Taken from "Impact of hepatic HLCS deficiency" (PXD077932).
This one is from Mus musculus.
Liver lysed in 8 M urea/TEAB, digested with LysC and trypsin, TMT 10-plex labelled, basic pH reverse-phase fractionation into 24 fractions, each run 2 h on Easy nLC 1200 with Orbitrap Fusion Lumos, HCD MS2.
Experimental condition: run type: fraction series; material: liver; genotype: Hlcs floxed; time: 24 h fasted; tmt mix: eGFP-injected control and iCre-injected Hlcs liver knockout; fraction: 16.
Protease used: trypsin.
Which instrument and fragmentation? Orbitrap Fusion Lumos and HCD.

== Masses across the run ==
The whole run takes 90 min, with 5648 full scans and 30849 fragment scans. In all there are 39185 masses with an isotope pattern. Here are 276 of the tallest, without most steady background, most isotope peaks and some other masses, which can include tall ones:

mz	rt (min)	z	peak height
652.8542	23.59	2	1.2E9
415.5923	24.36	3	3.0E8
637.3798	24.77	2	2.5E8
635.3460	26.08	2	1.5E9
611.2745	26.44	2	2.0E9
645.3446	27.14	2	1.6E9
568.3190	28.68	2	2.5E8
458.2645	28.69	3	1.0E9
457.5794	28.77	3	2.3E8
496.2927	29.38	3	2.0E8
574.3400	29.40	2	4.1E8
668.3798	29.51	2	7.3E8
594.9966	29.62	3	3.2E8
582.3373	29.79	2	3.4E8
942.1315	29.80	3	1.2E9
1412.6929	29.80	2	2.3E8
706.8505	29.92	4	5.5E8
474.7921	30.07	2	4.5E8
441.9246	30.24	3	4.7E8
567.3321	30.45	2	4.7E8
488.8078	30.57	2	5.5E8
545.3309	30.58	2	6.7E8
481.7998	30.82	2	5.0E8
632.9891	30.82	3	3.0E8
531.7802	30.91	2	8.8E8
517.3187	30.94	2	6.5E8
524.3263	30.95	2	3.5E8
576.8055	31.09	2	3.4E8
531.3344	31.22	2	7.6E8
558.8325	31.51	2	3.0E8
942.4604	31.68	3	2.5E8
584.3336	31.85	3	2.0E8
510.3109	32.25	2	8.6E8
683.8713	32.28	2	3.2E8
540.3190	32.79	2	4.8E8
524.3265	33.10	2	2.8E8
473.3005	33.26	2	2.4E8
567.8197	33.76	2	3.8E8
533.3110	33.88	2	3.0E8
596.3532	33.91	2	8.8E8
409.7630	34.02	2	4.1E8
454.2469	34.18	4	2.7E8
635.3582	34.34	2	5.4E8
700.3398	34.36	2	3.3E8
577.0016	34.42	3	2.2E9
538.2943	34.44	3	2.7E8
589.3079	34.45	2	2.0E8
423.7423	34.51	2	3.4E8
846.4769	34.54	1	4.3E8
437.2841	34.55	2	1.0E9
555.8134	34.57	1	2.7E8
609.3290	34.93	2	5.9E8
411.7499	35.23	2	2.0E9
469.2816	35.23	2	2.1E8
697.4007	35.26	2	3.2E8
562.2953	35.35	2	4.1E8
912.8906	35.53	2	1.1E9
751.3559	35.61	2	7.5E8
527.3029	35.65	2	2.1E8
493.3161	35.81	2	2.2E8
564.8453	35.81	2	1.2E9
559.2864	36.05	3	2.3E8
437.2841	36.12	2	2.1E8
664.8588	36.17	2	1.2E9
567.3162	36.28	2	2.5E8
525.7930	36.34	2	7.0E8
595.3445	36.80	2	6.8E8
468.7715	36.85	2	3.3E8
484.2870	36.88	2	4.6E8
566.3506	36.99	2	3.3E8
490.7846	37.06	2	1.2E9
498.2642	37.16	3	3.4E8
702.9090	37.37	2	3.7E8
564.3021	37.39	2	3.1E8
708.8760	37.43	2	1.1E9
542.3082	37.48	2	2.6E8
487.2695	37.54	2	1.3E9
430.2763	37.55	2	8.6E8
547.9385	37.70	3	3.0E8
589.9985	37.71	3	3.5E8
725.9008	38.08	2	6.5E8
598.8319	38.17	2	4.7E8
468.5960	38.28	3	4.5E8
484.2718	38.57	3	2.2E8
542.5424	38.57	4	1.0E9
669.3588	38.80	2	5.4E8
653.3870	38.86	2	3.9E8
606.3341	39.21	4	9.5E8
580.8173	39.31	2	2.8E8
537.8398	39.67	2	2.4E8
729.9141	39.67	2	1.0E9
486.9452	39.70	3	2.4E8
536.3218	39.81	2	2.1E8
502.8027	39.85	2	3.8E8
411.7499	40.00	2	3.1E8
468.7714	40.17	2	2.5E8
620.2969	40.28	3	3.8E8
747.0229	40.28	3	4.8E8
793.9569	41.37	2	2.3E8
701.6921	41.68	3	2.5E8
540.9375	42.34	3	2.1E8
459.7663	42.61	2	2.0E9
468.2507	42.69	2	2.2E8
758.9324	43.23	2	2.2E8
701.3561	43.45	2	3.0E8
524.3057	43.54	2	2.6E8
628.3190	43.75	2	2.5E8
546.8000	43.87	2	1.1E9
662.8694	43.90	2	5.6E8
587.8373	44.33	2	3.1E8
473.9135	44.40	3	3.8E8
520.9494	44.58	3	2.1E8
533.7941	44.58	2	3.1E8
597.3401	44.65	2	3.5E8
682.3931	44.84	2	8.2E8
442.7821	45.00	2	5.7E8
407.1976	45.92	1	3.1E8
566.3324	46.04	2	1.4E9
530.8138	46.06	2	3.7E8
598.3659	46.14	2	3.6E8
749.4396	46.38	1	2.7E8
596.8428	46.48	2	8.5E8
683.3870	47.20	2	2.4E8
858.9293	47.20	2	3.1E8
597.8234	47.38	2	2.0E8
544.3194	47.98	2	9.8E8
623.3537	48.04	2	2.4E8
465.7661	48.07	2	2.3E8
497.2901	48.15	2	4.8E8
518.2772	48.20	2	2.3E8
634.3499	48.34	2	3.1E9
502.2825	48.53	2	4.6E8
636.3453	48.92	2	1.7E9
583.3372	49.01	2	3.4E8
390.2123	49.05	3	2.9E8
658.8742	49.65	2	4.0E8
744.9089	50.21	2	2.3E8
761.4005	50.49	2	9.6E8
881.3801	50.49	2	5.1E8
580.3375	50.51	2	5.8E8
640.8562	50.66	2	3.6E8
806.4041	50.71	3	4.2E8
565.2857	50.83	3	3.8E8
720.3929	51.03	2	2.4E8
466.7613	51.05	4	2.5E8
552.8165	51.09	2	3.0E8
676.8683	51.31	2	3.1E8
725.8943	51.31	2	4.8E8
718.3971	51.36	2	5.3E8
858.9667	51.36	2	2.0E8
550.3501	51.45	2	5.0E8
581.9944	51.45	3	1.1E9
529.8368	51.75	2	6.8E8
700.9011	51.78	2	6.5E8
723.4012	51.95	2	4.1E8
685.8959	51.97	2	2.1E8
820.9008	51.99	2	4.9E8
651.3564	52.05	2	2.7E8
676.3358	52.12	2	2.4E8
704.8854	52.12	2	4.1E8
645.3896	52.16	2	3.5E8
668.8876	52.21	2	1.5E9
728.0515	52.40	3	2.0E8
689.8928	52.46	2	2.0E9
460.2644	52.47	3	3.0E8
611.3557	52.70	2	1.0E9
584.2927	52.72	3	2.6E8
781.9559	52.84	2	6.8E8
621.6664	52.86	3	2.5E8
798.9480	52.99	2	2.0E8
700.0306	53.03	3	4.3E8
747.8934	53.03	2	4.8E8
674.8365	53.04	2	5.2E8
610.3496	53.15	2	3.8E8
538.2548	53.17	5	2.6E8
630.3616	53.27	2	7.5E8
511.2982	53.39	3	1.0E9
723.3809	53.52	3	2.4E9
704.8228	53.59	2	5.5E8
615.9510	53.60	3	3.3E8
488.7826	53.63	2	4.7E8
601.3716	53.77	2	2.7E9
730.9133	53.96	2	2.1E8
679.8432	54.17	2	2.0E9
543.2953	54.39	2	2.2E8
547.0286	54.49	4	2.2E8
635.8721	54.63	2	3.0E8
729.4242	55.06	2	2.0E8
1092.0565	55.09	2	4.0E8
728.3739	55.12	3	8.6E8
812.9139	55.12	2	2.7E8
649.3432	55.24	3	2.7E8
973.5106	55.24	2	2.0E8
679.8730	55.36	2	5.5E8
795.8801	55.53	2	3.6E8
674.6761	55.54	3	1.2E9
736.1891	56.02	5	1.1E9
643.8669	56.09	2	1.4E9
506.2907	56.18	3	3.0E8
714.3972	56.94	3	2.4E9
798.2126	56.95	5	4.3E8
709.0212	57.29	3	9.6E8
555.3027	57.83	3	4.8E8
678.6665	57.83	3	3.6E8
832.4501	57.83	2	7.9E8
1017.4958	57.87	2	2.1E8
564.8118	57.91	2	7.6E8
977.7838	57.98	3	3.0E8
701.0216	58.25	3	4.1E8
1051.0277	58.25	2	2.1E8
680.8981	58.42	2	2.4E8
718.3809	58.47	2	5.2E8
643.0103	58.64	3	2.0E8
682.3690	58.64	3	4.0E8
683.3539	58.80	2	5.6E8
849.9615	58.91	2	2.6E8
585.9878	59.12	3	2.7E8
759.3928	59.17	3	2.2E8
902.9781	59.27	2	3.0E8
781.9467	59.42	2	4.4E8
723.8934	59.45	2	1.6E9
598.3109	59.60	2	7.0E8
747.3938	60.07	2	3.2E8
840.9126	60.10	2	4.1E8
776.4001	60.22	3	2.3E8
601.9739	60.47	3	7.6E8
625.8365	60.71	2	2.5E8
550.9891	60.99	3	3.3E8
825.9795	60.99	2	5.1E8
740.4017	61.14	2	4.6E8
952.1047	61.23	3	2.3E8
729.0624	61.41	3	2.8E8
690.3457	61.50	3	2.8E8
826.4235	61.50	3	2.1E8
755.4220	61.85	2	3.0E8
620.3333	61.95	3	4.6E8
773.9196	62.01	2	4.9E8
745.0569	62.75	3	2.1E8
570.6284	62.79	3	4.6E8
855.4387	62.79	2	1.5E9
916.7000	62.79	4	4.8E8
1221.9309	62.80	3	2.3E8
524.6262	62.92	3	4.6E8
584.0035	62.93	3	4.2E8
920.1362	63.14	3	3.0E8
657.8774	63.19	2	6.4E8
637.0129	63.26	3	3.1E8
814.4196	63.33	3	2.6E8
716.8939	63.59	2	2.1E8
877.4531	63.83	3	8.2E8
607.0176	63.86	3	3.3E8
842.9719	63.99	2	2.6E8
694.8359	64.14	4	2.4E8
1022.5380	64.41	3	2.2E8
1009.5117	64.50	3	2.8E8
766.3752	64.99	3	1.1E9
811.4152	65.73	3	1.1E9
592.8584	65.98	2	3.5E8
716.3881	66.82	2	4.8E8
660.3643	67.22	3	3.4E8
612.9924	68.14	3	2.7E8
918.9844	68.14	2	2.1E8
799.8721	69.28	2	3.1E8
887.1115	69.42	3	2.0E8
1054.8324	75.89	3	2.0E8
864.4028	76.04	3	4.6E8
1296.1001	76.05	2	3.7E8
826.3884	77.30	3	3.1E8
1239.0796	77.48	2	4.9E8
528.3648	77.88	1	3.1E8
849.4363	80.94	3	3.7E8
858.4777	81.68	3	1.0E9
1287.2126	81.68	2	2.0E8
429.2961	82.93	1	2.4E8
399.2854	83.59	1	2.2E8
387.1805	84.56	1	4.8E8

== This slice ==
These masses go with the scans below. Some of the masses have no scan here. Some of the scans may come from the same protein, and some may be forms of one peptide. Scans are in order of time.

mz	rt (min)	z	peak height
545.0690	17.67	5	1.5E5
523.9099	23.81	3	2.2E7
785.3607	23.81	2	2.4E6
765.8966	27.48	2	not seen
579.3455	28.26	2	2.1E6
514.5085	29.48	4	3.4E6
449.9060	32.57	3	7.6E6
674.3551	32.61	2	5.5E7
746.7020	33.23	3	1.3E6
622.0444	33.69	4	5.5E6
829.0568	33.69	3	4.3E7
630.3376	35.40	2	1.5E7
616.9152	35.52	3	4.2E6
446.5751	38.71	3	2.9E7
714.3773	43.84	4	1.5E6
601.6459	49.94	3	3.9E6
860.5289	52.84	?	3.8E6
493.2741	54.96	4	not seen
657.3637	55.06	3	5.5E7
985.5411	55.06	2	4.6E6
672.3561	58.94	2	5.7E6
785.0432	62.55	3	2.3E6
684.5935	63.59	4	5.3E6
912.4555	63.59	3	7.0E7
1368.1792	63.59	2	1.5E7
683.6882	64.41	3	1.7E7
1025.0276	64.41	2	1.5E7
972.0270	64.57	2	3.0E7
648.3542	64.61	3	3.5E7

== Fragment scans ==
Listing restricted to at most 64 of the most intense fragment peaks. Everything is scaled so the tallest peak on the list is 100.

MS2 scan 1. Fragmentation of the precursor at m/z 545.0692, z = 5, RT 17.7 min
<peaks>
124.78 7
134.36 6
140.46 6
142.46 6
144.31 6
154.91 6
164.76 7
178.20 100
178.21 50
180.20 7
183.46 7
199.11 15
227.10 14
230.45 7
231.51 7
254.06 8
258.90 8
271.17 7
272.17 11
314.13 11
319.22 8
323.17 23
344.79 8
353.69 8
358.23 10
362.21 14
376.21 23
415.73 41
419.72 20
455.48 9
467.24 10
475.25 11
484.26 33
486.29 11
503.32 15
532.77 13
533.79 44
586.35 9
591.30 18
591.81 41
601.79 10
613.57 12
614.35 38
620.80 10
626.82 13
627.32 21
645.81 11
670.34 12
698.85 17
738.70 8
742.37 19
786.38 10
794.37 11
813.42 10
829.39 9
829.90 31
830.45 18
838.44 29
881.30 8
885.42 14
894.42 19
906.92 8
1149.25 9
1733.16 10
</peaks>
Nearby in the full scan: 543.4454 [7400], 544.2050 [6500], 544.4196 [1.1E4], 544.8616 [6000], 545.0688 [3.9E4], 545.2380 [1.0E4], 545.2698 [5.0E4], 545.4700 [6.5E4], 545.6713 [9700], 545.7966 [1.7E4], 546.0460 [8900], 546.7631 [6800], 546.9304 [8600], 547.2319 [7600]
Peptide: (+229.16)-QQQHSPESSSGSADVHSVSERPR [high, 99%]
Ions assigned:
533.79	y_9++
415.73	y_7++
614.35	b_3
484.26	y_8++
838.44	b_5
376.21	b_4++
323.17	y_8+++
627.32	y_5-NH3
419.72	b_5++
742.37	y_14++
830.45	y_7
591.30	y_10++
698.85	y_13++
199.11	int PE-CO
227.10	int PE
626.82	y_11++
532.77	b_7++
670.34	y_12++
272.17	y_2
314.13	int SPE
486.29	b_2
475.25	y_8-H2O++
358.23	b_1
813.42	y_7-NH3
586.35	a_3
829.39	y_16++

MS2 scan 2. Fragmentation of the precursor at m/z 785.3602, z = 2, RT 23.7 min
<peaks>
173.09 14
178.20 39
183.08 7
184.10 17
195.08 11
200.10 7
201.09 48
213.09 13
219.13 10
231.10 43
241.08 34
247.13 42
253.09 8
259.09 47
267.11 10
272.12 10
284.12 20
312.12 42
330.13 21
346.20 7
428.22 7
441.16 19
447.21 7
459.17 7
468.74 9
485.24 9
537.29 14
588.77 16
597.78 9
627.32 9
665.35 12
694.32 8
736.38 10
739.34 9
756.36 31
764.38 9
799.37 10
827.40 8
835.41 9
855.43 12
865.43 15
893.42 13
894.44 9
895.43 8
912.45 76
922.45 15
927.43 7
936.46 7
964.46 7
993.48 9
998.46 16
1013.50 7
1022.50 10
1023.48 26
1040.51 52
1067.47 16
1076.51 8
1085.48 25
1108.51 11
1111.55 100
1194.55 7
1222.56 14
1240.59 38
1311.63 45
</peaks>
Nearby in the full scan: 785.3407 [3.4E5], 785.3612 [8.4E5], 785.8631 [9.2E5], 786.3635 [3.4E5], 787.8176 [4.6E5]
Peptide: EEAEAQGVRDHESL [high, 99%]
Ions assigned:
1111.55	y_10
912.45	y_8
1040.51	y_9
201.09	int EA
259.09	b_2
1311.63	y_12
231.10	a_2
312.12	b_3-H2O
1240.59	y_11
241.08	b_2-H2O
756.36	y_6
1023.48	y_9-NH3
1085.48	b_10
330.13	b_3
441.16	b_4-H2O
1067.47	b_10-H2O
173.09	int EA-CO
855.43	y_7
272.12	int AEA
1022.50	y_9-H2O
267.11	int HE
219.13	y_2
739.34	y_6-NH3
485.24	y_4
894.44	y_8-H2O
253.09	int DH
895.43	y_8-NH3
459.17	b_4
428.22	int GVRD
183.08	int EA-H2O
200.10	int AQ

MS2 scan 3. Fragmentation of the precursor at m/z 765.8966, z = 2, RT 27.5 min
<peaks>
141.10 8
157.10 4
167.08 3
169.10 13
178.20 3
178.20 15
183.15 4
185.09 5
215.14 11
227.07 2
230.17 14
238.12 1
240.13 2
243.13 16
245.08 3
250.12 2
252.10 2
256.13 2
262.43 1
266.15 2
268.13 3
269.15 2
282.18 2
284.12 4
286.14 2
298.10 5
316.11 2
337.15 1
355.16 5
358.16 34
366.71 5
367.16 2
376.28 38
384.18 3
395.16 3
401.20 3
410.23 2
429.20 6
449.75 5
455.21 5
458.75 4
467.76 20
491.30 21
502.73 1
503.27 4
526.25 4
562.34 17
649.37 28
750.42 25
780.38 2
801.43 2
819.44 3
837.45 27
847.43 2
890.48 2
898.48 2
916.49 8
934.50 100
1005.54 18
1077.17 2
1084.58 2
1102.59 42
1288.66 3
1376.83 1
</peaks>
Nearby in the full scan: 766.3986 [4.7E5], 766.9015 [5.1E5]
Peptide: IEDAPAPSTSADK(+229.16) [high, 99%]
Ions assigned:
934.50	y_7
1102.59	y_9
376.28	y_1
358.16	b_3
649.37	y_4
837.45	y_6
750.42	y_5
491.30	y_2
467.76	y_7++
1005.54	y_8
562.34	y_3
243.13	b_2
230.17	whole tag
169.10	int AP
215.14	a_2
141.10	int AP-CO
916.49	y_7-H2O
429.20	b_4
185.09	int PS
298.10	int EDA-H2O
355.16	int DAPA
458.75	y_7-H2O++
503.27	y_8++
157.10	int PS-CO
284.12	int DAP
526.25	b_5
268.13	int PST-H2O
1288.66	y_11
819.44	y_6-H2O
401.20	a_4
245.08	int ED
167.08	int PS-H2O
240.13	int APA
1084.58	y_9-H2O
266.15	int PAP
316.11	int EDA
256.13	int APS
286.14	int PST
227.07	int ED-H2O
410.23	y_6-H2O++
238.12	int APS-H2O

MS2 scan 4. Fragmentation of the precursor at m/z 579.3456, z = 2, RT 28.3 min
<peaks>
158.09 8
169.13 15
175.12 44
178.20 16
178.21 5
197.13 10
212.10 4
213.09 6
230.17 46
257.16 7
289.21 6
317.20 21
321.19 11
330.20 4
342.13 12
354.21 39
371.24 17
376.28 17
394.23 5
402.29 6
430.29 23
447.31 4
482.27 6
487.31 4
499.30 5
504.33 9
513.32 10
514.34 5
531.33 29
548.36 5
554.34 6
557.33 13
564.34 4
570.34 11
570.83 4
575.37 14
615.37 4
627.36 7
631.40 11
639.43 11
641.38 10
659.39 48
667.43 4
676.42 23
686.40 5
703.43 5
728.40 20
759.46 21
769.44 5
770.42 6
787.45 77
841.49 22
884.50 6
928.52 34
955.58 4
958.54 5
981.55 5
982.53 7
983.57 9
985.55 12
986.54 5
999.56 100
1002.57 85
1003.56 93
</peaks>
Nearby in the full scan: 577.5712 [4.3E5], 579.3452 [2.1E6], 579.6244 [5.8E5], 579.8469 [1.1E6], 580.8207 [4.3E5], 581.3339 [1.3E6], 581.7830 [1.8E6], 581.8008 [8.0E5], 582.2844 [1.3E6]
Peptide: (+229.16)-SLTQQPVR [high, 99%]
Ions assigned:
787.45	b_5
659.39	b_4
230.17	whole tag
175.12	y_1
354.21	y_3-NH3
531.33	b_3
430.29	b_2
841.49	y_7
317.20	b_1
759.46	a_5
728.40	y_6
371.24	y_3
169.13	int PV-CO
570.34	p-H2O++
631.40	a_4
513.32	b_3-H2O
641.38	b_4-H2O
197.13	int PV
983.57	b_7
158.09	y_1-NH3
627.36	y_5
257.16	y_2-NH3
482.27	y_4-NH3
289.21	a_1
884.50	b_6
402.29	a_2
770.42	b_5-NH3
769.44	b_5-H2O
499.30	y_4
570.83	p-NH3++
955.58	a_7

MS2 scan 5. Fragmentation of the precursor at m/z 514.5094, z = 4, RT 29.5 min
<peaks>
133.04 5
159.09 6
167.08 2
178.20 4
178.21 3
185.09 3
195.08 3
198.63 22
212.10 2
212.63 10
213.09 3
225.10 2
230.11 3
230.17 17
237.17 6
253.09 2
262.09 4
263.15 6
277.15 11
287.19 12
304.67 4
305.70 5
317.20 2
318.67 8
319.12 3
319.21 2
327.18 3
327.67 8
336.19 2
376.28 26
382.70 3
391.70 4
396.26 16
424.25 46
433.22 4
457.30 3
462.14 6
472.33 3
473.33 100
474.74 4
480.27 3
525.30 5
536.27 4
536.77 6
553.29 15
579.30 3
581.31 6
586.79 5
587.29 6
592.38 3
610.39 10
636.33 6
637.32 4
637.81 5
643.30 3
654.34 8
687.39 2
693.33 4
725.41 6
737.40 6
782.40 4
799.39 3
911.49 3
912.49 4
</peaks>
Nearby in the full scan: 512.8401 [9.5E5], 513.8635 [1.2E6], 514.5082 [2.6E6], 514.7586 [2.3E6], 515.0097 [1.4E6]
Peptide: (+229.16)-GHETQTTC(+57.02)WDHPK(+229.16) [high, 99%]
Ions assigned:
473.33	y_2
424.25	b_2
376.28	y_1
230.17	whole tag
396.26	a_2
553.29	b_3
287.19	b_1
277.15	b_3++
212.63	b_2++
610.39	y_3
318.67	b_4-H2O++
654.34	b_4
327.67	b_4++
237.17	y_2++
159.09	W immonium
636.33	b_4-H2O
462.14	int C(+57.02)WD
725.41	y_4
587.29	y_7++ isotope
536.77	y_6++ isotope
525.30	a_3
637.81	y_8++ isotope
305.70	y_3++
133.04	C(cam) immonium
586.79	y_7++
536.27	y_6++
782.40	b_5
262.09	int TC(+57.02)
433.22	b_6-H2O++
637.32	y_8++
391.70	b_5++
230.11	int TQ
382.70	b_5-H2O++
592.38	y_3-H2O
911.49	y_5
253.09	int DH
225.10	int DH-CO
212.10	int TQ-H2O

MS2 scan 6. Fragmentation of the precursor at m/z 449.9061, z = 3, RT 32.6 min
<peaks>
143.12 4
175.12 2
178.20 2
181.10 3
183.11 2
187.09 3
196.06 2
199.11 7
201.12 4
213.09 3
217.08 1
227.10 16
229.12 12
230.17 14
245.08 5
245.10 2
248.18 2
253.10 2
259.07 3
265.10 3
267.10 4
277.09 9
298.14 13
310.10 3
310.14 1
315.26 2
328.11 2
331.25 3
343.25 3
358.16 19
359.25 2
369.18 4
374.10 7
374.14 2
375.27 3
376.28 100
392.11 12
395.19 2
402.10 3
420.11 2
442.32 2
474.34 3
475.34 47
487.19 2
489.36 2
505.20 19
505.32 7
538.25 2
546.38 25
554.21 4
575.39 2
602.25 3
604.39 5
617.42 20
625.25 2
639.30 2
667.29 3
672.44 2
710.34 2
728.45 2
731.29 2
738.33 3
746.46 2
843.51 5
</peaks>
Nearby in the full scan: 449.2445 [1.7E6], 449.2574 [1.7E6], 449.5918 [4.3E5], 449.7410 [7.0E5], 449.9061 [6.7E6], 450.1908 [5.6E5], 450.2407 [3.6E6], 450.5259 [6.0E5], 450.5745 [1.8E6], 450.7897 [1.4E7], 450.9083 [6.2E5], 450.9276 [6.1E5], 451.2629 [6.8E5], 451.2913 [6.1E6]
Peptide: IDEM(+15.99)PEAAVK(+229.16) [high, 99%]
Ions assigned:
376.28	y_1
475.34	y_2
546.38	y_3
617.42	y_4
358.16	b_3
505.20	b_4
227.10	int PE
230.17	whole tag
298.14	int PEA
229.12	b_2
392.11	int DEM(+15.99)
277.09	int EM(+15.99)
199.11	int PE-CO
374.10	int DEM(+15.99)-H2O
843.51	y_6
245.08	int DE
201.12	a_2
369.18	int PEAA
259.07	int EM(+15.99)-H2O
667.29	b_6-CH4SO
738.33	b_7-CH4SO
602.25	b_5
487.19	b_4-H2O
731.29	b_6
728.45	y_5-H2O
359.25	y_1-NH3
245.10	int M(+15.99)P
538.25	b_5-CH4SO
746.46	y_5
374.14	int EM(+15.99)P
217.08	int DE-CO

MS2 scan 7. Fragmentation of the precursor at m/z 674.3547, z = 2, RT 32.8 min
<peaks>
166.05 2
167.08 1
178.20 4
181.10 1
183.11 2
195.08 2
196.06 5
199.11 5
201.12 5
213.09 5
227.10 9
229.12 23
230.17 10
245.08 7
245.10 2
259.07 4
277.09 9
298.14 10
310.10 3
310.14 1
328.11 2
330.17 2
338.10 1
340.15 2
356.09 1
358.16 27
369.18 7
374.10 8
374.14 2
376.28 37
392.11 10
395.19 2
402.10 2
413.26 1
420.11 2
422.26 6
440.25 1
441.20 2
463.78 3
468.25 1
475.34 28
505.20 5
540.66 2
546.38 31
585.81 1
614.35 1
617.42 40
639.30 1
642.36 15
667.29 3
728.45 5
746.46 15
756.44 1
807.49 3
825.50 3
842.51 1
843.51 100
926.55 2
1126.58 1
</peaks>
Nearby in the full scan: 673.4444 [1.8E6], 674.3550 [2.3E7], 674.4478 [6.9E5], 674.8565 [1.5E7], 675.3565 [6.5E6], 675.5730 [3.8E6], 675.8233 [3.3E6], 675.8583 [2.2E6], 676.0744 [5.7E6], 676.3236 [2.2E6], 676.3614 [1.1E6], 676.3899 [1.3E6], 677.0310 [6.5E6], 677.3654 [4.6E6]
Same neutral mass as scan 6, in a different charge state and at about the same time. Shared peaks include that scan's b_3, b_4, y_1, y_2, y_3, y_4, y_5 and y_6.
Peptide: IDEM(+15.99)PEAAVK(+229.16) [high, 99%]
Ions assigned:
843.51	y_6
617.42	y_4
376.28	y_1
546.38	y_3
475.34	y_2
358.16	b_3
229.12	b_2
642.36	p-CH4SO++
746.46	y_5
298.14	int PEA
392.11	int DEM(+15.99)
230.17	whole tag
227.10	int PE
277.09	int EM(+15.99)
374.10	int DEM(+15.99)-H2O
369.18	int PEAA
245.08	int DE
422.26	y_6++
728.45	y_5-H2O
201.12	a_2
199.11	int PE-CO
505.20	b_4
259.07	int EM(+15.99)-H2O
667.29	b_6-CH4SO
825.50	y_6-H2O
330.17	a_3
926.55	y_7-CH4SO
340.15	b_3-H2O
374.14	int EM(+15.99)P
441.20	b_4-CH4SO
245.10	int M(+15.99)P
468.25	int PEAAV
413.26	y_6-H2O++

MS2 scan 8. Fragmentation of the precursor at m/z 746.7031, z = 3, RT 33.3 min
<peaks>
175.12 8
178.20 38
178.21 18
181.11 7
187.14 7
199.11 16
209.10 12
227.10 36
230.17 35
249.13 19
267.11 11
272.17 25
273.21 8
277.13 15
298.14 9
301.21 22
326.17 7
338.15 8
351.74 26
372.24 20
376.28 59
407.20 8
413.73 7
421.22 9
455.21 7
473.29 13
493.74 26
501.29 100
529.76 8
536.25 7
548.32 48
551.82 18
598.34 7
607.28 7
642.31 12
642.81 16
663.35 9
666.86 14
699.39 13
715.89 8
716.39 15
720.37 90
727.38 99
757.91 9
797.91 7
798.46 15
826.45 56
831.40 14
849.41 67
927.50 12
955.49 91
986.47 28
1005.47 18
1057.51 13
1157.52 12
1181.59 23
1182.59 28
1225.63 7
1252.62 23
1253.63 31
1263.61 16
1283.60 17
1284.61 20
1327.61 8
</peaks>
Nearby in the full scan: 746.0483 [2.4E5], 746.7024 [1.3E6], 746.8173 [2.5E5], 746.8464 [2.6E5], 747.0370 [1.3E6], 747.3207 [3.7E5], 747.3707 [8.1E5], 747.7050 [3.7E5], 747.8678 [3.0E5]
Peptide: (+229.16)-AAEPEVEPEAHEGDGDK(+229.16) [high, 99%]
Ions assigned:
501.29	b_3
727.38	b_5
955.49	b_7
720.37	y_5
849.41	y_6
376.28	y_1
826.45	b_6
548.32	y_3
227.10	int EP
230.17	whole tag
1253.63	b_10 isotope
986.47	y_7
1182.59	b_9 isotope
493.74	y_7++
1252.62	b_10
1181.59	b_9
301.21	b_1
1284.61	y_10 isotope
372.24	b_2
1283.60	y_10
642.81	y_10++ isotope
199.11	int EP-CO
798.46	a_6
831.40	y_6-H2O
473.29	a_3
699.39	a_5
1057.51	y_8
209.10	int AH
642.31	y_10++
927.50	a_7
267.11	int HE
298.14	int AEP
663.35	y_4
273.21	a_1
338.15	int EAH
181.11	int AH-CO
455.21	int EPEV
326.17	int PEV
598.34	b_4

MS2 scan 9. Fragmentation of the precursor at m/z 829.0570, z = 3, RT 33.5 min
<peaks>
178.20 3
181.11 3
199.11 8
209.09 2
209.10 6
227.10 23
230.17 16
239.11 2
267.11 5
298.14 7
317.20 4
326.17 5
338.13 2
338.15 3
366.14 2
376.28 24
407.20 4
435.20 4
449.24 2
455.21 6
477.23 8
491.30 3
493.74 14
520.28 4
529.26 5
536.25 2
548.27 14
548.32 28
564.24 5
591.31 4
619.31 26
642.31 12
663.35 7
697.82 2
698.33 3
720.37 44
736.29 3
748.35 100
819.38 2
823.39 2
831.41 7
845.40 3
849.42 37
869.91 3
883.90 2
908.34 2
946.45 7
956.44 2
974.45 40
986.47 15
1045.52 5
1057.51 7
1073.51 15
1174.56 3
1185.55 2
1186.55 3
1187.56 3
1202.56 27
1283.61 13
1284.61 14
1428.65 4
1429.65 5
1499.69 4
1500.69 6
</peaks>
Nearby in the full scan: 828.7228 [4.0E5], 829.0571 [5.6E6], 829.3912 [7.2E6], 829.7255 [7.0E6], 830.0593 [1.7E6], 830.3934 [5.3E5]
Compared with scan 8, the neutral mass is about 247.06 Da heavier. The peaks in common include that scan's y_4, y_5, y_6, y_7, y_7++, y_8, y_10 and y_10++. Shifted by that mass: that scan's b_1 to 548.27 (b_3 here), b_2 to 619.31 (b_4 here), b_3 to 748.35 (b_5 here), b_4 to 845.40 (b_6 here), b_5 to 974.45 (b_7 here).
Peptide: (+229.16)-SC(+57.02)AAEPEVEPEAHEGDGDK(+229.16) [high, 99%]
Ions assigned:
748.35	b_5
720.37	y_5
974.45	b_7
849.42	y_6
548.32	y_3
1202.56	b_9
619.31	b_4
376.28	y_1
227.10	int EP
230.17	whole tag
1073.51	b_8
986.47	y_7
548.27	b_3
1284.61	y_10 isotope
493.74	y_7++
1283.61	y_10
642.31	y_10++
199.11	int EP-CO
477.23	b_2
831.41	y_6-H2O
298.14	int AEP
1057.51	y_8
663.35	y_4
946.45	a_7
1500.69	b_12 isotope
455.21	int EPEV
209.10	int AH
1429.65	b_11 isotope
529.26	y_8++
267.11	int HE
326.17	int PEV
564.24	int PEAHE
1045.52	a_8
520.28	a_3
1428.65	b_11
1499.69	b_12
591.31	a_4
317.20	b_1
435.20	int PEAH
1174.56	a_9
698.33	y_11-H2O++ isotope
845.40	b_6
338.15	int EAH
181.11	int AH-CO
1187.56	y_9 isotope
1186.55	y_9
491.30	y_2
239.11	int HE-CO
823.39	p-NH3+++
449.24	a_2
697.82	y_11-H2O++
956.44	b_7-H2O
209.09	int EP-H2O

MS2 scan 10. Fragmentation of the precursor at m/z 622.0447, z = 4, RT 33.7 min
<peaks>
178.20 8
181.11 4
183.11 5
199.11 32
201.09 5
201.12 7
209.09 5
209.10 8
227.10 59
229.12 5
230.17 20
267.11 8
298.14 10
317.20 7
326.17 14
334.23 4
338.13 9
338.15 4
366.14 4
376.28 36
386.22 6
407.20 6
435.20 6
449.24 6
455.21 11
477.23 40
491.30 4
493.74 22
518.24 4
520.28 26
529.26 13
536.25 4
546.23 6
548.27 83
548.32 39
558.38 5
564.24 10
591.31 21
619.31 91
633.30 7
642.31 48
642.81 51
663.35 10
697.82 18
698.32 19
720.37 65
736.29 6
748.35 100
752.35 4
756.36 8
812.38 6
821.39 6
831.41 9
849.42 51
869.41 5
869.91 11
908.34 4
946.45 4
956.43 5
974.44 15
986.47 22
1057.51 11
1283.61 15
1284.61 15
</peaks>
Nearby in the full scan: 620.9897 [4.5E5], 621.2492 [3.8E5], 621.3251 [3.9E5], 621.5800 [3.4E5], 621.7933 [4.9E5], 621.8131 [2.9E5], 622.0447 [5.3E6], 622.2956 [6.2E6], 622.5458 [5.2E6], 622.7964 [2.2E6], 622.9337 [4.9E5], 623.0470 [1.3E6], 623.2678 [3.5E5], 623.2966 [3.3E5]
The same neutral mass as scan 9, in a different charge state and at about the same time. Shared peaks include scan 9's y_5, y_6, y_7, y_7++, y_8, y_8++, y_10 and y_10++.
Peptide: (+229.16)-SC(+57.02)AAEPEVEPEAHEGDGDK(+229.16) [high, 99%]
Ions assigned:
748.35	b_5
619.31	b_4
548.27	b_3
720.37	y_5
227.10	int EP
849.42	y_6
642.81	y_10++ isotope
642.31	y_10++
477.23	b_2
548.32	y_3
376.28	y_1
199.11	int EP-CO
520.28	a_3
493.74	y_7++
986.47	y_7
591.31	a_4
230.17	whole tag
698.32	y_11-H2O++ isotope
697.82	y_11-H2O++
974.44	b_7
1284.61	y_10 isotope
1283.61	y_10
326.17	int PEV
529.26	y_8++
455.21	int EPEV
1057.51	y_8
298.14	int AEP
564.24	int PEAHE
663.35	y_4
831.41	y_6-H2O
756.36	y_12++
209.10	int AH
267.11	int HE
201.12	int EV-CO
633.30	y_10-H2O++
317.20	b_1
435.20	int PEAH
449.24	a_2
201.09	int AE
209.09	int EP-H2O
229.12	int EV
869.41	y_14++
956.43	b_7-H2O
181.11	int AH-CO
491.30	y_2
338.15	int EAH
946.45	a_7

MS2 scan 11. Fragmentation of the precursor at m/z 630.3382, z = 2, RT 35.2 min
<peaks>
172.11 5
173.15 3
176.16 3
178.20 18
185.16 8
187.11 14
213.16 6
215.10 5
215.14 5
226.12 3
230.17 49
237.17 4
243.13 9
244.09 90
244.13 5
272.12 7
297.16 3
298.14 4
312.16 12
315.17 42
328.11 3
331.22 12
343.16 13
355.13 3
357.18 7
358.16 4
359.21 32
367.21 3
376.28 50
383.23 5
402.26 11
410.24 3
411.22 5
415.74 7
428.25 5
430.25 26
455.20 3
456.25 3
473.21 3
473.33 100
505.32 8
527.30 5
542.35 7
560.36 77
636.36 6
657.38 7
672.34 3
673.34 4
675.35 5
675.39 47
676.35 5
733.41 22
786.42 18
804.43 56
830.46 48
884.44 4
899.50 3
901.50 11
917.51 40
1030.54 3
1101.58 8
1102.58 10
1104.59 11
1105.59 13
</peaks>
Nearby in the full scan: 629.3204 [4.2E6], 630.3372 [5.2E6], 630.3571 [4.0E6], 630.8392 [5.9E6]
Peptide: AGDVLEDSPK(+229.16) [high, 99%]
Ions assigned:
473.33	y_2
244.09	b_3
560.36	y_3
804.43	y_5
376.28	y_1
230.17	whole tag
675.39	y_4
315.17	a_4
917.51	y_6
786.42	y_5-H2O
187.11	int DV-CO
343.16	b_4
243.13	int LE
185.16	int VL-CO
657.38	y_4-H2O
272.12	int GDV
542.35	y_3-H2O
213.16	int VL
215.14	int LE-CO
428.25	a_5
215.10	int DV
358.16	int LED
899.50	y_6-H2O
456.25	b_5

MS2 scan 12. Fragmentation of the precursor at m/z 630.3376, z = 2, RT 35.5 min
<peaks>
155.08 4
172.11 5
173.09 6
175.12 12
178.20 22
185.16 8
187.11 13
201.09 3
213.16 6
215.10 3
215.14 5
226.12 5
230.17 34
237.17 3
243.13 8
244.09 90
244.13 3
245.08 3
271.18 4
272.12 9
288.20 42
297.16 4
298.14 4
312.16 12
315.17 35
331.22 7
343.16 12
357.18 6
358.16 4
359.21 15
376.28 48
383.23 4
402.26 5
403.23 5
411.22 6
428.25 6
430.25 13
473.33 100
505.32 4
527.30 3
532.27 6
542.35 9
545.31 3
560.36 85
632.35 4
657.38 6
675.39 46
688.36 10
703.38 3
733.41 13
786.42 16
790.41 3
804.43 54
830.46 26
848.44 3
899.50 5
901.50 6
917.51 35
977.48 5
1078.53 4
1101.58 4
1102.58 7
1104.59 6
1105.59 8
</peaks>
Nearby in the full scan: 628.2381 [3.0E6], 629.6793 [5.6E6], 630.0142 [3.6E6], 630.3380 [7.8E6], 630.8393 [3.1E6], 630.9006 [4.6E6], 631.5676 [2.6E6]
The same precursor as scan 11 and at about the same time. Recurring here: scan 11's b_3, b_4, y_1, y_2, y_3, y_4, y_5 and y_6.
Peptide: AGDVLEDSPK(+229.16) [high, 99%]
Ions assigned:
473.33	y_2
244.09	b_3
560.36	y_3
804.43	y_5
376.28	y_1
675.39	y_4
917.51	y_6
315.17	a_4
230.17	whole tag
786.42	y_5-H2O
187.11	int DV-CO
343.16	b_4
542.35	y_3-H2O
272.12	int GDV
243.13	int LE
185.16	int VL-CO
657.38	y_4-H2O
213.16	int VL
899.50	y_6-H2O
215.14	int LE-CO
358.16	int LED
215.10	int DV
245.08	int ED

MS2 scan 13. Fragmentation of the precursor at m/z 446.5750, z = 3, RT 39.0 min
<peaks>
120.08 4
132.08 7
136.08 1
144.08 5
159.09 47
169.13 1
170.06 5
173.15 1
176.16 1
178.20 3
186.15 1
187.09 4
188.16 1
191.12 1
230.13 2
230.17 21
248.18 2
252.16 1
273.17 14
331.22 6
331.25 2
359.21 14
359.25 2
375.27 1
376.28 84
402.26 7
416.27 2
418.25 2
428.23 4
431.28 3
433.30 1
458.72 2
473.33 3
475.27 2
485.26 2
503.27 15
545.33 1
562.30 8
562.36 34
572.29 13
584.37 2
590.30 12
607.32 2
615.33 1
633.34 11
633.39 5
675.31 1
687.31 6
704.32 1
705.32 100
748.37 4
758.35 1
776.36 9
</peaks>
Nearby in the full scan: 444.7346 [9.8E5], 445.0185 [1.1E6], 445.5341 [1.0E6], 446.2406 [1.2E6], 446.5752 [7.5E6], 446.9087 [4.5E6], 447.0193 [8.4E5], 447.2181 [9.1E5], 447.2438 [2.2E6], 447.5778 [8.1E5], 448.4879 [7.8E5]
Peptide: (+229.16)-ESGSDAWK(+229.16) [high, 99%]
Ions assigned:
705.32	b_5
376.28	y_1
159.09	W immonium
562.36	y_2
230.17	whole tag
503.27	b_3
359.21	b_1
273.17	y_2-NH3++
572.29	b_4-H2O
590.30	b_4
776.36	b_6
562.30	a_4
331.22	a_1
687.31	b_5-H2O
633.39	y_3
428.23	b_2-H2O
748.37	a_6
418.25	a_2
359.25	y_1-NH3
475.27	a_3
485.26	b_3-H2O
545.33	y_2-NH3
758.35	b_6-H2O

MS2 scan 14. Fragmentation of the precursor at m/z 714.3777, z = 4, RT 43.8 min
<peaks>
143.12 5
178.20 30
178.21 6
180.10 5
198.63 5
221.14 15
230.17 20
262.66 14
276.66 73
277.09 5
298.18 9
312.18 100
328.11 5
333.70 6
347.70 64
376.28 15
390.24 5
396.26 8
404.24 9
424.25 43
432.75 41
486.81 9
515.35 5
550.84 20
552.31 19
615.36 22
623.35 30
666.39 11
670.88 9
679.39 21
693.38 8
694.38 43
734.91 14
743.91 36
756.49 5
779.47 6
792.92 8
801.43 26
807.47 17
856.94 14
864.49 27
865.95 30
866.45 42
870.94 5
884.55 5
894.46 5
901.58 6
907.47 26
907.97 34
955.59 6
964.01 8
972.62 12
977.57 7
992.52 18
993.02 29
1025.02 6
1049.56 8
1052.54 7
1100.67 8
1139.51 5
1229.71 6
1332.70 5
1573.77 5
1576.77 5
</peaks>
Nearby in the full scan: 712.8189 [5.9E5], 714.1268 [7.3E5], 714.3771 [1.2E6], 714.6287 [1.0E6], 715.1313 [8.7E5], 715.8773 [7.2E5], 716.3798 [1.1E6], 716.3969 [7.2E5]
Peptide: (+229.16)-GHQAALGLM(+15.99)EDEQEQAQQLRK(+229.16) [high, 99%]
Ions assigned:
312.18	b_4++
276.66	b_3++
347.70	b_5++
424.25	b_2
694.38	b_5
866.45	y_12++ isotope
432.75	b_7++
743.91	y_10++
623.35	b_4
865.95	y_12++
864.49	b_7
801.43	y_11++
615.36	y_8++
679.39	y_9++
230.17	whole tag
550.84	y_7++
552.31	b_3
807.47	b_6
376.28	y_1
734.91	y_10-H2O++
856.94	y_12-H2O++
972.62	y_6
666.39	a_5
486.81	y_6++
404.24	b_6++
670.88	y_9-NH3++
1100.67	y_7
396.26	a_2
792.92	y_11-NH3++
977.57	b_8
1229.71	y_8
779.47	a_6
955.59	y_6-NH3
901.58	y_5
756.49	y_4-NH3
277.09	int M(+15.99)E
884.55	y_5-NH3
515.35	y_2-NH3

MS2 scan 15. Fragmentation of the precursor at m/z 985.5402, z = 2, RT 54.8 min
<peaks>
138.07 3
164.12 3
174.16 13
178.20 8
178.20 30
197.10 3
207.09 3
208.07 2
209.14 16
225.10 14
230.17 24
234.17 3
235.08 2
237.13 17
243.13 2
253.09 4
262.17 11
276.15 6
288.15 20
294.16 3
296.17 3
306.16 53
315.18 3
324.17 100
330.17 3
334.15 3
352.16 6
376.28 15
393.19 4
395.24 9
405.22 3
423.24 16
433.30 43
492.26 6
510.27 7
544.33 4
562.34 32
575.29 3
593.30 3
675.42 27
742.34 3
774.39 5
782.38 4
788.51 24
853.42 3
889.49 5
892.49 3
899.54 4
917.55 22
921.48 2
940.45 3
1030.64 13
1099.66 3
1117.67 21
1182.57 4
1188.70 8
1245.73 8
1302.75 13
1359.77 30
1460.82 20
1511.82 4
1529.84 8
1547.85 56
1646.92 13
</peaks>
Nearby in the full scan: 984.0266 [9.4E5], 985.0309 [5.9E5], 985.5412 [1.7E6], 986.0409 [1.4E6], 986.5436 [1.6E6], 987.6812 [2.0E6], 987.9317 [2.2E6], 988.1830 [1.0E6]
Peptide: VSHVSTGGGASLELLEGK(+229.16) [high, 99%]
Ions assigned:
324.17	b_3
1547.85	y_14
306.16	b_3-H2O
433.30	y_2
562.34	y_3
1359.77	y_12
675.42	y_4
788.51	y_5
230.17	whole tag
917.55	y_6
1117.67	y_8
1460.82	y_13
237.13	int HV
209.14	int HV-CO
423.24	b_4
376.28	y_1
225.10	int SH
1646.92	y_15
1030.64	y_7
1302.75	y_11
395.24	a_4
1245.73	y_10
1188.70	y_9
1529.84	y_14-H2O
510.27	b_5
492.26	b_5-H2O
782.38	b_9
544.33	y_3-H2O
1182.57	b_13
899.54	y_6-H2O
296.17	a_3
853.42	b_10
593.30	b_6-H2O
207.09	int SH-H2O
1099.66	y_8-H2O
405.22	b_4-H2O
197.10	int SH-CO
892.49	y_16++
940.45	b_11
330.17	int SLE
243.13	int LE

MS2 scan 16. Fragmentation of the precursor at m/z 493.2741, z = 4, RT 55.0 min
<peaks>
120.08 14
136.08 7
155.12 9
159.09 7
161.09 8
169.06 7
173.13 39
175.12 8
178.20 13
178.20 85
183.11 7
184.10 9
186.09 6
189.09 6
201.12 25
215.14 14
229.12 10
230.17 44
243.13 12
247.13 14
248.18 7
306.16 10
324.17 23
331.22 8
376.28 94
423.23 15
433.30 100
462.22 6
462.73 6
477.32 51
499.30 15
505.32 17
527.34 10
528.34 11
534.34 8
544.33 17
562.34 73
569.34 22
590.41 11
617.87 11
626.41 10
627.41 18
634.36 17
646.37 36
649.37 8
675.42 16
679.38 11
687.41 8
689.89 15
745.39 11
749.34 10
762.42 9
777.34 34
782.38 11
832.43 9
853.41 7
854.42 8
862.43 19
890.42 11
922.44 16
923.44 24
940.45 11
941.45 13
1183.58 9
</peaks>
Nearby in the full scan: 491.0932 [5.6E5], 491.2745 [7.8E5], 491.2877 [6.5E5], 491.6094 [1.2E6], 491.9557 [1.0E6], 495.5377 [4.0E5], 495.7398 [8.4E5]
The same neutral mass as scan 15, in a different charge state and at about the same time. Shared peaks include that scan's b_4, b_9, b_10, b_11, y_1, y_2, y_3 and y_4.
Peptide: VSHVSTGGGASLELLEGK(+229.16) [high, 99%]
Ions assigned:
433.30	y_2
376.28	y_1
562.34	y_3
230.17	whole tag
324.17	b_3
544.33	y_3-H2O
675.42	y_4
922.44	b_11-H2O
423.23	b_4
941.45	b_11 isotope
782.38	b_9
940.45	b_11
853.41	b_10
186.09	int GGA

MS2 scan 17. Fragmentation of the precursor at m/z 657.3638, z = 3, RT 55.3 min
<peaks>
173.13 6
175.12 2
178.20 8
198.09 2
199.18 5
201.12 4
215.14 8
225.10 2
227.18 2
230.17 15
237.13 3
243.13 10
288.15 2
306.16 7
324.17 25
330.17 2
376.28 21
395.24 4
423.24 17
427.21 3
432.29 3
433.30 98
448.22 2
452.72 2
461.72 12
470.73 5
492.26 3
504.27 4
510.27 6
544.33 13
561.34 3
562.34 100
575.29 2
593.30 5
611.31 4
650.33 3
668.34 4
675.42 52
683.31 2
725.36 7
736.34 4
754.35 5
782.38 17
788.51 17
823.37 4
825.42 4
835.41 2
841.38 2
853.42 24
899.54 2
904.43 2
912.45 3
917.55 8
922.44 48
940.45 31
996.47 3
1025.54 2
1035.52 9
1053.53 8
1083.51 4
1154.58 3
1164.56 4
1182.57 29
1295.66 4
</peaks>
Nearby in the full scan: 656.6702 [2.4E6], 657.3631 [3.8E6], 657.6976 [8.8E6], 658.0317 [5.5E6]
Same neutral mass as scan 16, in a different charge state and at about the same time. Recurring here: scan 16's b_4, b_9, b_10, b_11, y_1, y_2, y_3 and y_4.
Peptide: VSHVSTGGGASLELLEGK(+229.16) [high, 99%]
Ions assigned:
562.34	y_3
433.30	y_2
675.42	y_4
922.44	b_11-H2O
940.45	b_11
1182.57	b_13
324.17	b_3
853.42	b_10
376.28	y_1
788.51	y_5
782.38	b_9
423.24	b_4
230.17	whole tag
544.33	y_3-H2O
461.72	b_11-H2O++
243.13	int LE
1035.52	b_12-H2O
1053.53	b_12
917.55	y_6
215.14	int LE-CO
725.36	b_8
173.13	int SL-CO
510.27	b_5
593.30	b_6-H2O
470.73	b_11++
199.18	int LL-CO
668.34	b_7
1164.56	b_13-H2O
1295.66	b_14
825.42	a_10
201.12	int SL
395.24	a_4
611.31	b_6
1154.58	a_13
650.33	b_7-H2O
492.26	b_5-H2O
912.45	a_11
237.13	int HV
427.21	b_10++
330.17	int SLE
225.10	int SH
227.18	int LL
1025.54	a_12
899.54	y_6-H2O
835.41	b_10-H2O

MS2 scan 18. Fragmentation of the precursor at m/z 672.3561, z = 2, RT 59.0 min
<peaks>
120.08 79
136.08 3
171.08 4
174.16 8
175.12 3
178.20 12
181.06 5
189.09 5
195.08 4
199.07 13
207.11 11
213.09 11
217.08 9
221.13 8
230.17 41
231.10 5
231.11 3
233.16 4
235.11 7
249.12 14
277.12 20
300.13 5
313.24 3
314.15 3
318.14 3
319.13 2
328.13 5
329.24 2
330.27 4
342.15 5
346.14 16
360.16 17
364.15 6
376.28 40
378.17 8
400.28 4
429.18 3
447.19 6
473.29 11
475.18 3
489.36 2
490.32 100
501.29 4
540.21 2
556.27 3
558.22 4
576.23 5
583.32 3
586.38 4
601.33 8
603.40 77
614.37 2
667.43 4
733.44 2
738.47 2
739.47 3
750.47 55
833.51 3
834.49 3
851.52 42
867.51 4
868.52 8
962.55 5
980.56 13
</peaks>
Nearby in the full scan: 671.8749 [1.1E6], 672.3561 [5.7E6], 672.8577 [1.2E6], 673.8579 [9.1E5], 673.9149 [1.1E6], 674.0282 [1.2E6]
Peptide: ESFETFINK(+229.16) [high, 99%]
Ions assigned:
490.32	y_2
120.08	F immonium
603.40	y_3
750.47	y_4
851.52	y_5
230.17	whole tag
376.28	y_1
277.12	int FE
360.16	int FET-H2O
346.14	b_3-H2O
249.12	int TF
980.56	y_6
199.07	b_2-H2O
213.09	int ET-H2O
473.29	y_2-NH3
207.11	int SF-CO
217.08	b_2
221.13	int TF-CO
378.17	int FET
235.11	int SF
364.15	b_3
189.09	a_2
962.55	y_6-H2O
576.23	b_5-H2O
231.10	int ET
586.38	y_3-NH3
231.11	int TF-H2O
833.51	y_5-H2O
475.18	b_4-H2O
834.49	y_5-NH3
733.44	y_4-NH3

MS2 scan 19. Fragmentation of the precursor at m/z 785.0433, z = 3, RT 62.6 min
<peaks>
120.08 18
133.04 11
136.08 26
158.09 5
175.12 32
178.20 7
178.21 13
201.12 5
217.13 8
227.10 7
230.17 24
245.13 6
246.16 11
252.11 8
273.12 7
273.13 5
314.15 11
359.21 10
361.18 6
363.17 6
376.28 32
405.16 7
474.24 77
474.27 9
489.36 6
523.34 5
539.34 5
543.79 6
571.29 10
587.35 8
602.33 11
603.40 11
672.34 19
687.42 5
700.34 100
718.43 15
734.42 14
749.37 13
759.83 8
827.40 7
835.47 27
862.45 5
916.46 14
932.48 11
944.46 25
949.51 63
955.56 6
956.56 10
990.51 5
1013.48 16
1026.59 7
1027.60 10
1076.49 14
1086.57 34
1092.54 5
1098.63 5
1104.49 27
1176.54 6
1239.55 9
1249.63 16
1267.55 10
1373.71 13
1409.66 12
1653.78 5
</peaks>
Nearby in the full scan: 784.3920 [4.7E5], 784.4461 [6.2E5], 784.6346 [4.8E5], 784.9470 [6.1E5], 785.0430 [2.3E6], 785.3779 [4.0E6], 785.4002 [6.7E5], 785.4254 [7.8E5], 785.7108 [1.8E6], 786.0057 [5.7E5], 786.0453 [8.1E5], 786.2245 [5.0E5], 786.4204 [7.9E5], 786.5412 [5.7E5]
Peptide: (+229.16)-EDPEPFC(+57.02)YHNTFLLADR [high, 99%]
Ions assigned:
700.34	b_4
474.24	b_2
949.51	y_8
1086.57	y_9
175.12	y_1
1104.49	b_7
835.47	y_7
136.08	Y immonium
944.46	b_6
230.17	whole tag
672.34	a_4
120.08	F immonium
1249.63	y_10
734.42	y_6
1076.49	a_7
916.46	a_6
1409.66	y_11
133.04	C(cam) immonium
932.48	y_8-NH3
571.29	b_3
1267.55	b_8
359.21	b_1
1239.55	a_8
474.27	y_4
587.35	y_5
252.11	int HN
759.83	b_10++
217.13	int PF-CO
827.40	y_13++
405.16	int PFC(+57.02)
227.10	int PE
273.12	y_2-NH3
543.79	y_9++
361.18	y_3
245.13	int PF
363.17	int NTF
1653.78	y_13
158.09	y_1-NH3

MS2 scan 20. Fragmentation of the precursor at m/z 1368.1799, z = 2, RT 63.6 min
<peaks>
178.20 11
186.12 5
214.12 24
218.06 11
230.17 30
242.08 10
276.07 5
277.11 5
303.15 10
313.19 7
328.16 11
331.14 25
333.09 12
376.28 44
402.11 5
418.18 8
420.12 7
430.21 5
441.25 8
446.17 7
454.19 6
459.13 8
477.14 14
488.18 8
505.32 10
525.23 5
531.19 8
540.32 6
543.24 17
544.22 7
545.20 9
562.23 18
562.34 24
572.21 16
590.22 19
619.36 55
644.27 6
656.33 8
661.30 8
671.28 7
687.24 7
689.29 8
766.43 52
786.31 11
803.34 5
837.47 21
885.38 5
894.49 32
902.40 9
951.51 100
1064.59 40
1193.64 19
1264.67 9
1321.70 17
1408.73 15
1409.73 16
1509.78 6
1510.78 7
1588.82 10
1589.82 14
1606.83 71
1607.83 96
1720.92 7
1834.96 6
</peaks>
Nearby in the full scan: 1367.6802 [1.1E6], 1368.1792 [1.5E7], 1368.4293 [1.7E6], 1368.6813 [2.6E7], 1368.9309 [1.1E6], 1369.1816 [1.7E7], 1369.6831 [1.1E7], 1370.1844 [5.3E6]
Peptide: GSDC(+57.02)GIVNVNIPTSGAEIGGAFGGEK(+229.16) [high, 99%]
Ions assigned:
951.51	y_8
1607.83	y_15 isotope
1606.83	y_15
619.36	y_4
766.43	y_5
376.28	y_1
1064.59	y_9
894.49	y_7
230.17	whole tag
331.14	int C(+57.02)GI
562.34	y_3
214.12	int VN
837.47	y_6
590.22	b_6
1193.64	y_10
562.23	a_6
1321.70	y_12
543.24	int PTSGAE
1409.73	y_13 isotope
572.21	b_6-H2O
1408.73	y_13
477.14	b_5
1589.82	y_15-H2O isotope
333.09	int DC(+57.02)G
218.06	int C(+57.02)G
786.31	b_8-NH3
328.16	int NVN
505.32	y_2
1588.82	y_15-H2O
242.08	b_3-H2O
902.40	b_9
1264.67	y_11
689.29	b_7
661.30	a_7
441.25	int NVNI
459.13	b_5-H2O
446.17	int DC(+57.02)GI
1510.78	y_14 isotope
671.28	b_7-H2O
420.12	b_4
313.19	int VNV
1509.78	y_14
885.38	b_9-NH3
803.34	b_8
276.07	int DC(+57.02)
186.12	int VN-CO
430.21	int C(+57.02)GIV
402.11	b_4-H2O

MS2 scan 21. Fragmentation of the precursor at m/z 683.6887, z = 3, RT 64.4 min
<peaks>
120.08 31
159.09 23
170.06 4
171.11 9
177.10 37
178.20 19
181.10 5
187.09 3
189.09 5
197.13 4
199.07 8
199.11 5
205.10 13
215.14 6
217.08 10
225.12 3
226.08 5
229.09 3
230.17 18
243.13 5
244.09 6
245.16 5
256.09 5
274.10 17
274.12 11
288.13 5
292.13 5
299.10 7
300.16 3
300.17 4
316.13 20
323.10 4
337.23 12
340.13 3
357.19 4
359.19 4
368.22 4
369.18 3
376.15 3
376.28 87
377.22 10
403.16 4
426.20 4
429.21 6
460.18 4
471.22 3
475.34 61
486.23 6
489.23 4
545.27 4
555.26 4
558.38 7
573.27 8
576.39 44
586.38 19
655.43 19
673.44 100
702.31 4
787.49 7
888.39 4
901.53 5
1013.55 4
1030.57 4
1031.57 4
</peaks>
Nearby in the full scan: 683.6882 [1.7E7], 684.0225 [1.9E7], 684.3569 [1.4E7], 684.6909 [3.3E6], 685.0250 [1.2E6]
Peptide: GFSEGLWEIENNPTVK(+229.16) [high, 99%]
Ions assigned:
673.44	y_4
376.28	y_1
475.34	y_2
576.39	y_3
177.10	a_2
120.08	F immonium
159.09	W immonium
316.13	int WE
655.43	y_4-H2O
230.17	whole tag
274.10	int SEG
205.10	b_2
337.23	y_4++
274.12	b_3-H2O
217.08	int SE
171.11	int GL
199.07	int SE-H2O
573.27	b_6-H2O
558.38	y_3-H2O
787.49	y_5
429.21	int LWE
215.14	int EI-CO
486.23	int EGLW
244.09	int EN
226.08	int EN-H2O
243.13	int EI
189.09	int SE-CO
292.13	b_3
199.11	int PT
901.53	y_6
256.09	int SEG-H2O
288.13	int WE-CO
181.10	int PT-H2O
357.19	int GLW
1013.55	y_7-NH3
1031.57	y_7 isotope
1030.57	y_7
888.39	b_8-H2O
300.17	int LW
403.16	b_4-H2O
460.18	b_5-H2O
229.09	int NN
471.22	int IENN
187.09	b_2-H2O
225.12	int EI-H2O
300.16	int EGL

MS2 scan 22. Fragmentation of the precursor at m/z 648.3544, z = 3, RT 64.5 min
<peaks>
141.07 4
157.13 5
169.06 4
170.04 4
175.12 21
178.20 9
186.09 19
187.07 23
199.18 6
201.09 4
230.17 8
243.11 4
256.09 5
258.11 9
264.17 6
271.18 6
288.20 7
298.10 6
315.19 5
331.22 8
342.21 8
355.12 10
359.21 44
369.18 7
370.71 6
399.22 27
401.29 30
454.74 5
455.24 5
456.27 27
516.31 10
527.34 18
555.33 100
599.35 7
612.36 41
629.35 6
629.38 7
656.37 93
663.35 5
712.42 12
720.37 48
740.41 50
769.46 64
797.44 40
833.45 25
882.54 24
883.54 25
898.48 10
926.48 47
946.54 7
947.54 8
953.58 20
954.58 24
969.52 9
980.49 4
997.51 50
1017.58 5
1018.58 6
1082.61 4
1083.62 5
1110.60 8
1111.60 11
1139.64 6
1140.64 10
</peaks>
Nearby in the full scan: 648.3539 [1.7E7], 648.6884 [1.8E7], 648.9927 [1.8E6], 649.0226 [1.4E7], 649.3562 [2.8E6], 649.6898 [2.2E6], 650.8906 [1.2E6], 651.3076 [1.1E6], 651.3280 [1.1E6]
Peptide: (+229.16)-EPVGQGEALLGM(+15.99)DLLR [high, 99%]
Ions assigned:
555.33	b_3
656.37	y_6-CH4SO
769.46	y_7-CH4SO
740.41	b_5
997.51	b_8
720.37	y_6
926.48	b_7
359.21	b_1
612.36	b_4
797.44	b_6
401.29	y_3
456.27	b_2
833.45	y_7
883.54	y_8-CH4SO isotope
882.54	y_8-CH4SO
187.07	int GE
175.12	y_1
953.58	y_9-CH4SO
186.09	int GQ
527.34	a_3
712.42	a_5
1111.60	b_9 isotope
898.48	a_7
516.31	y_4
258.11	int GEA
969.52	a_8
331.22	a_1
1110.60	b_9
230.17	whole tag
947.54	y_8 isotope
946.54	y_8
599.35	y_5-CH4SO
288.20	y_2
1018.58	y_9 isotope
271.18	y_2-NH3
1139.64	y_11-CH4SO
663.35	y_5
1017.58	y_9
201.09	int EA
243.11	int GQG
980.49	b_8-NH3
169.06	int GE-H2O

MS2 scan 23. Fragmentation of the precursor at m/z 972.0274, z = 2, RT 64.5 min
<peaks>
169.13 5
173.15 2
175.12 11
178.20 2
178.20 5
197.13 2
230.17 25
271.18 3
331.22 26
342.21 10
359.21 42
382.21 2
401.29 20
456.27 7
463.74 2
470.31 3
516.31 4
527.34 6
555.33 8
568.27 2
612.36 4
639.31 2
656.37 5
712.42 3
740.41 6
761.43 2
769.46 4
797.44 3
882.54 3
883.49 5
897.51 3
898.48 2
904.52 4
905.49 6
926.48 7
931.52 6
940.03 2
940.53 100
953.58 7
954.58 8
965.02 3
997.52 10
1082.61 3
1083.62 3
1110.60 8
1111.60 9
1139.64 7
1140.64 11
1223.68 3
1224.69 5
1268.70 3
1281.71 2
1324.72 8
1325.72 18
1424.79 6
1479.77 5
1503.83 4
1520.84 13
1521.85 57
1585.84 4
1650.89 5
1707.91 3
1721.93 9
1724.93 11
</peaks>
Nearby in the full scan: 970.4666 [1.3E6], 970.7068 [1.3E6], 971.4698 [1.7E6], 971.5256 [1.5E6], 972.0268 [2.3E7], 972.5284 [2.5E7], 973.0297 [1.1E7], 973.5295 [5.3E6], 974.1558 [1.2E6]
Same neutral mass as scan 22, in a different charge state and at about the same time. The peaks in common include that scan's b_5, b_6, b_7, b_8, b_9, y_1, y_3 and y_4.
Peptide: (+229.16)-EPVGQGEALLGM(+15.99)DLLR [high, 99%]
Ions assigned:
359.21	b_1
331.22	a_1
230.17	whole tag
401.29	y_3
1520.84	y_15-CH4SO
175.12	y_1
997.52	b_8
1111.60	b_9 isotope
1110.60	b_9
555.33	b_3
1324.72	y_13-CH4SO
1139.64	y_11-CH4SO
926.48	b_7
456.27	b_2
953.58	y_9-CH4SO
527.34	a_3
740.41	b_5
656.37	y_6-CH4SO
769.46	y_7-CH4SO
516.31	y_4
612.36	b_4
1083.62	y_10-CH4SO isotope
271.18	y_2-NH3
712.42	a_5
797.44	b_6
882.54	y_8-CH4SO
1223.68	b_10
1082.61	y_10-CH4SO
940.03	p-CH4SO++
382.21	int PVGQ
898.48	a_7
568.27	int PVGQGE

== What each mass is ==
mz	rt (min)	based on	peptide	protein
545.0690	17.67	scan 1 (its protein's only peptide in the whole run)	(+229.16)-QQQHSPESSSGSADVHSVSERPR	Herc1 (rests on one peptide)
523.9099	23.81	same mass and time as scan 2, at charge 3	EEAEAQGVRDHESL	Hdgf
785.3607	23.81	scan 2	EEAEAQGVRDHESL	Hdgf
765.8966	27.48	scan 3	IEDAPAPSTSADK(+229.16)	Nasp
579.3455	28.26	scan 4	(+229.16)-SLTQQPVR	Scrn2
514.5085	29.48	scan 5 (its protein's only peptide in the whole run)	(+229.16)-GHETQTTC(+57.02)WDHPK(+229.16)	Dmd (rests on one peptide)
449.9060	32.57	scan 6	IDEM(+15.99)PEAAVK(+229.16)	Hdgf
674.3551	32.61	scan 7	IDEM(+15.99)PEAAVK(+229.16)	Hdgf
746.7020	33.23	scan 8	(+229.16)-AAEPEVEPEAHEGDGDK(+229.16)	Hdgf
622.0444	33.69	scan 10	(+229.16)-SC(+57.02)AAEPEVEPEAHEGDGDK(+229.16)	Hdgf
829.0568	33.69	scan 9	(+229.16)-SC(+57.02)AAEPEVEPEAHEGDGDK(+229.16)	Hdgf
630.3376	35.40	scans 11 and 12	AGDVLEDSPK(+229.16)	Hdgf
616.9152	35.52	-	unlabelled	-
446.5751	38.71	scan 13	(+229.16)-ESGSDAWK(+229.16)	Aldh7a1
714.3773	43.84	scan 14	(+229.16)-GHQAALGLM(+15.99)EDEQEQAQQLRK(+229.16)	Scrn2
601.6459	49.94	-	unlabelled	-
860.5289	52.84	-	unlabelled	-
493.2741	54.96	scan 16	VSHVSTGGGASLELLEGK(+229.16)	Pgk1 (or a close relative)
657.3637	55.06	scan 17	VSHVSTGGGASLELLEGK(+229.16)	Pgk1 (or a close relative)
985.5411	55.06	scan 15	VSHVSTGGGASLELLEGK(+229.16)	Pgk1 (or a close relative)
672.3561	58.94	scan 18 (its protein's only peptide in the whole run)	ESFETFINK(+229.16)	Cul4a (rests on one peptide)
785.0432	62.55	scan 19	(+229.16)-EDPEPFC(+57.02)YHNTFLLADR	Scrn2
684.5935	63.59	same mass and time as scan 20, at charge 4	GSDC(+57.02)GIVNVNIPTSGAEIGGAFGGEK(+229.16)	Aldh7a1
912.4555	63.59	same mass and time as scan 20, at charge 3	GSDC(+57.02)GIVNVNIPTSGAEIGGAFGGEK(+229.16)	Aldh7a1
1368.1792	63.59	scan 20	GSDC(+57.02)GIVNVNIPTSGAEIGGAFGGEK(+229.16)	Aldh7a1
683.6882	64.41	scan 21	GFSEGLWEIENNPTVK(+229.16)	Hdgf
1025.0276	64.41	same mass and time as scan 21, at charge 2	GFSEGLWEIENNPTVK(+229.16)	Hdgf
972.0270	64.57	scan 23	(+229.16)-EPVGQGEALLGM(+15.99)DLLR	Scrn2
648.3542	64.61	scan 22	(+229.16)-EPVGQGEALLGM(+15.99)DLLR	Scrn2

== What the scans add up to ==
- Scans 2, 6, 7, 8, 9, 10, 11, 12 and 21: 6 peptides of Hepatoma-derived growth factor (Hdgf, P51859). These scans cover residues 30-39, 81-96, 107-125, 158-167 and 224-237 of its 237 residues.
- Scans 4, 14, 19, 22 and 23: 4 peptides of Secernin-2 (Scrn2, Q8VCA8). These scans cover residues 104-119, 150-166, 231-238 and 361-381 of its 425 residues.
- Scans 13 and 20: 2 peptides of Alpha-aminoadipic semialdehyde dehydrogenase (Aldh7a1, Q9DBF1). These scans cover residues 475-500 and 507-514 of its 539 residues.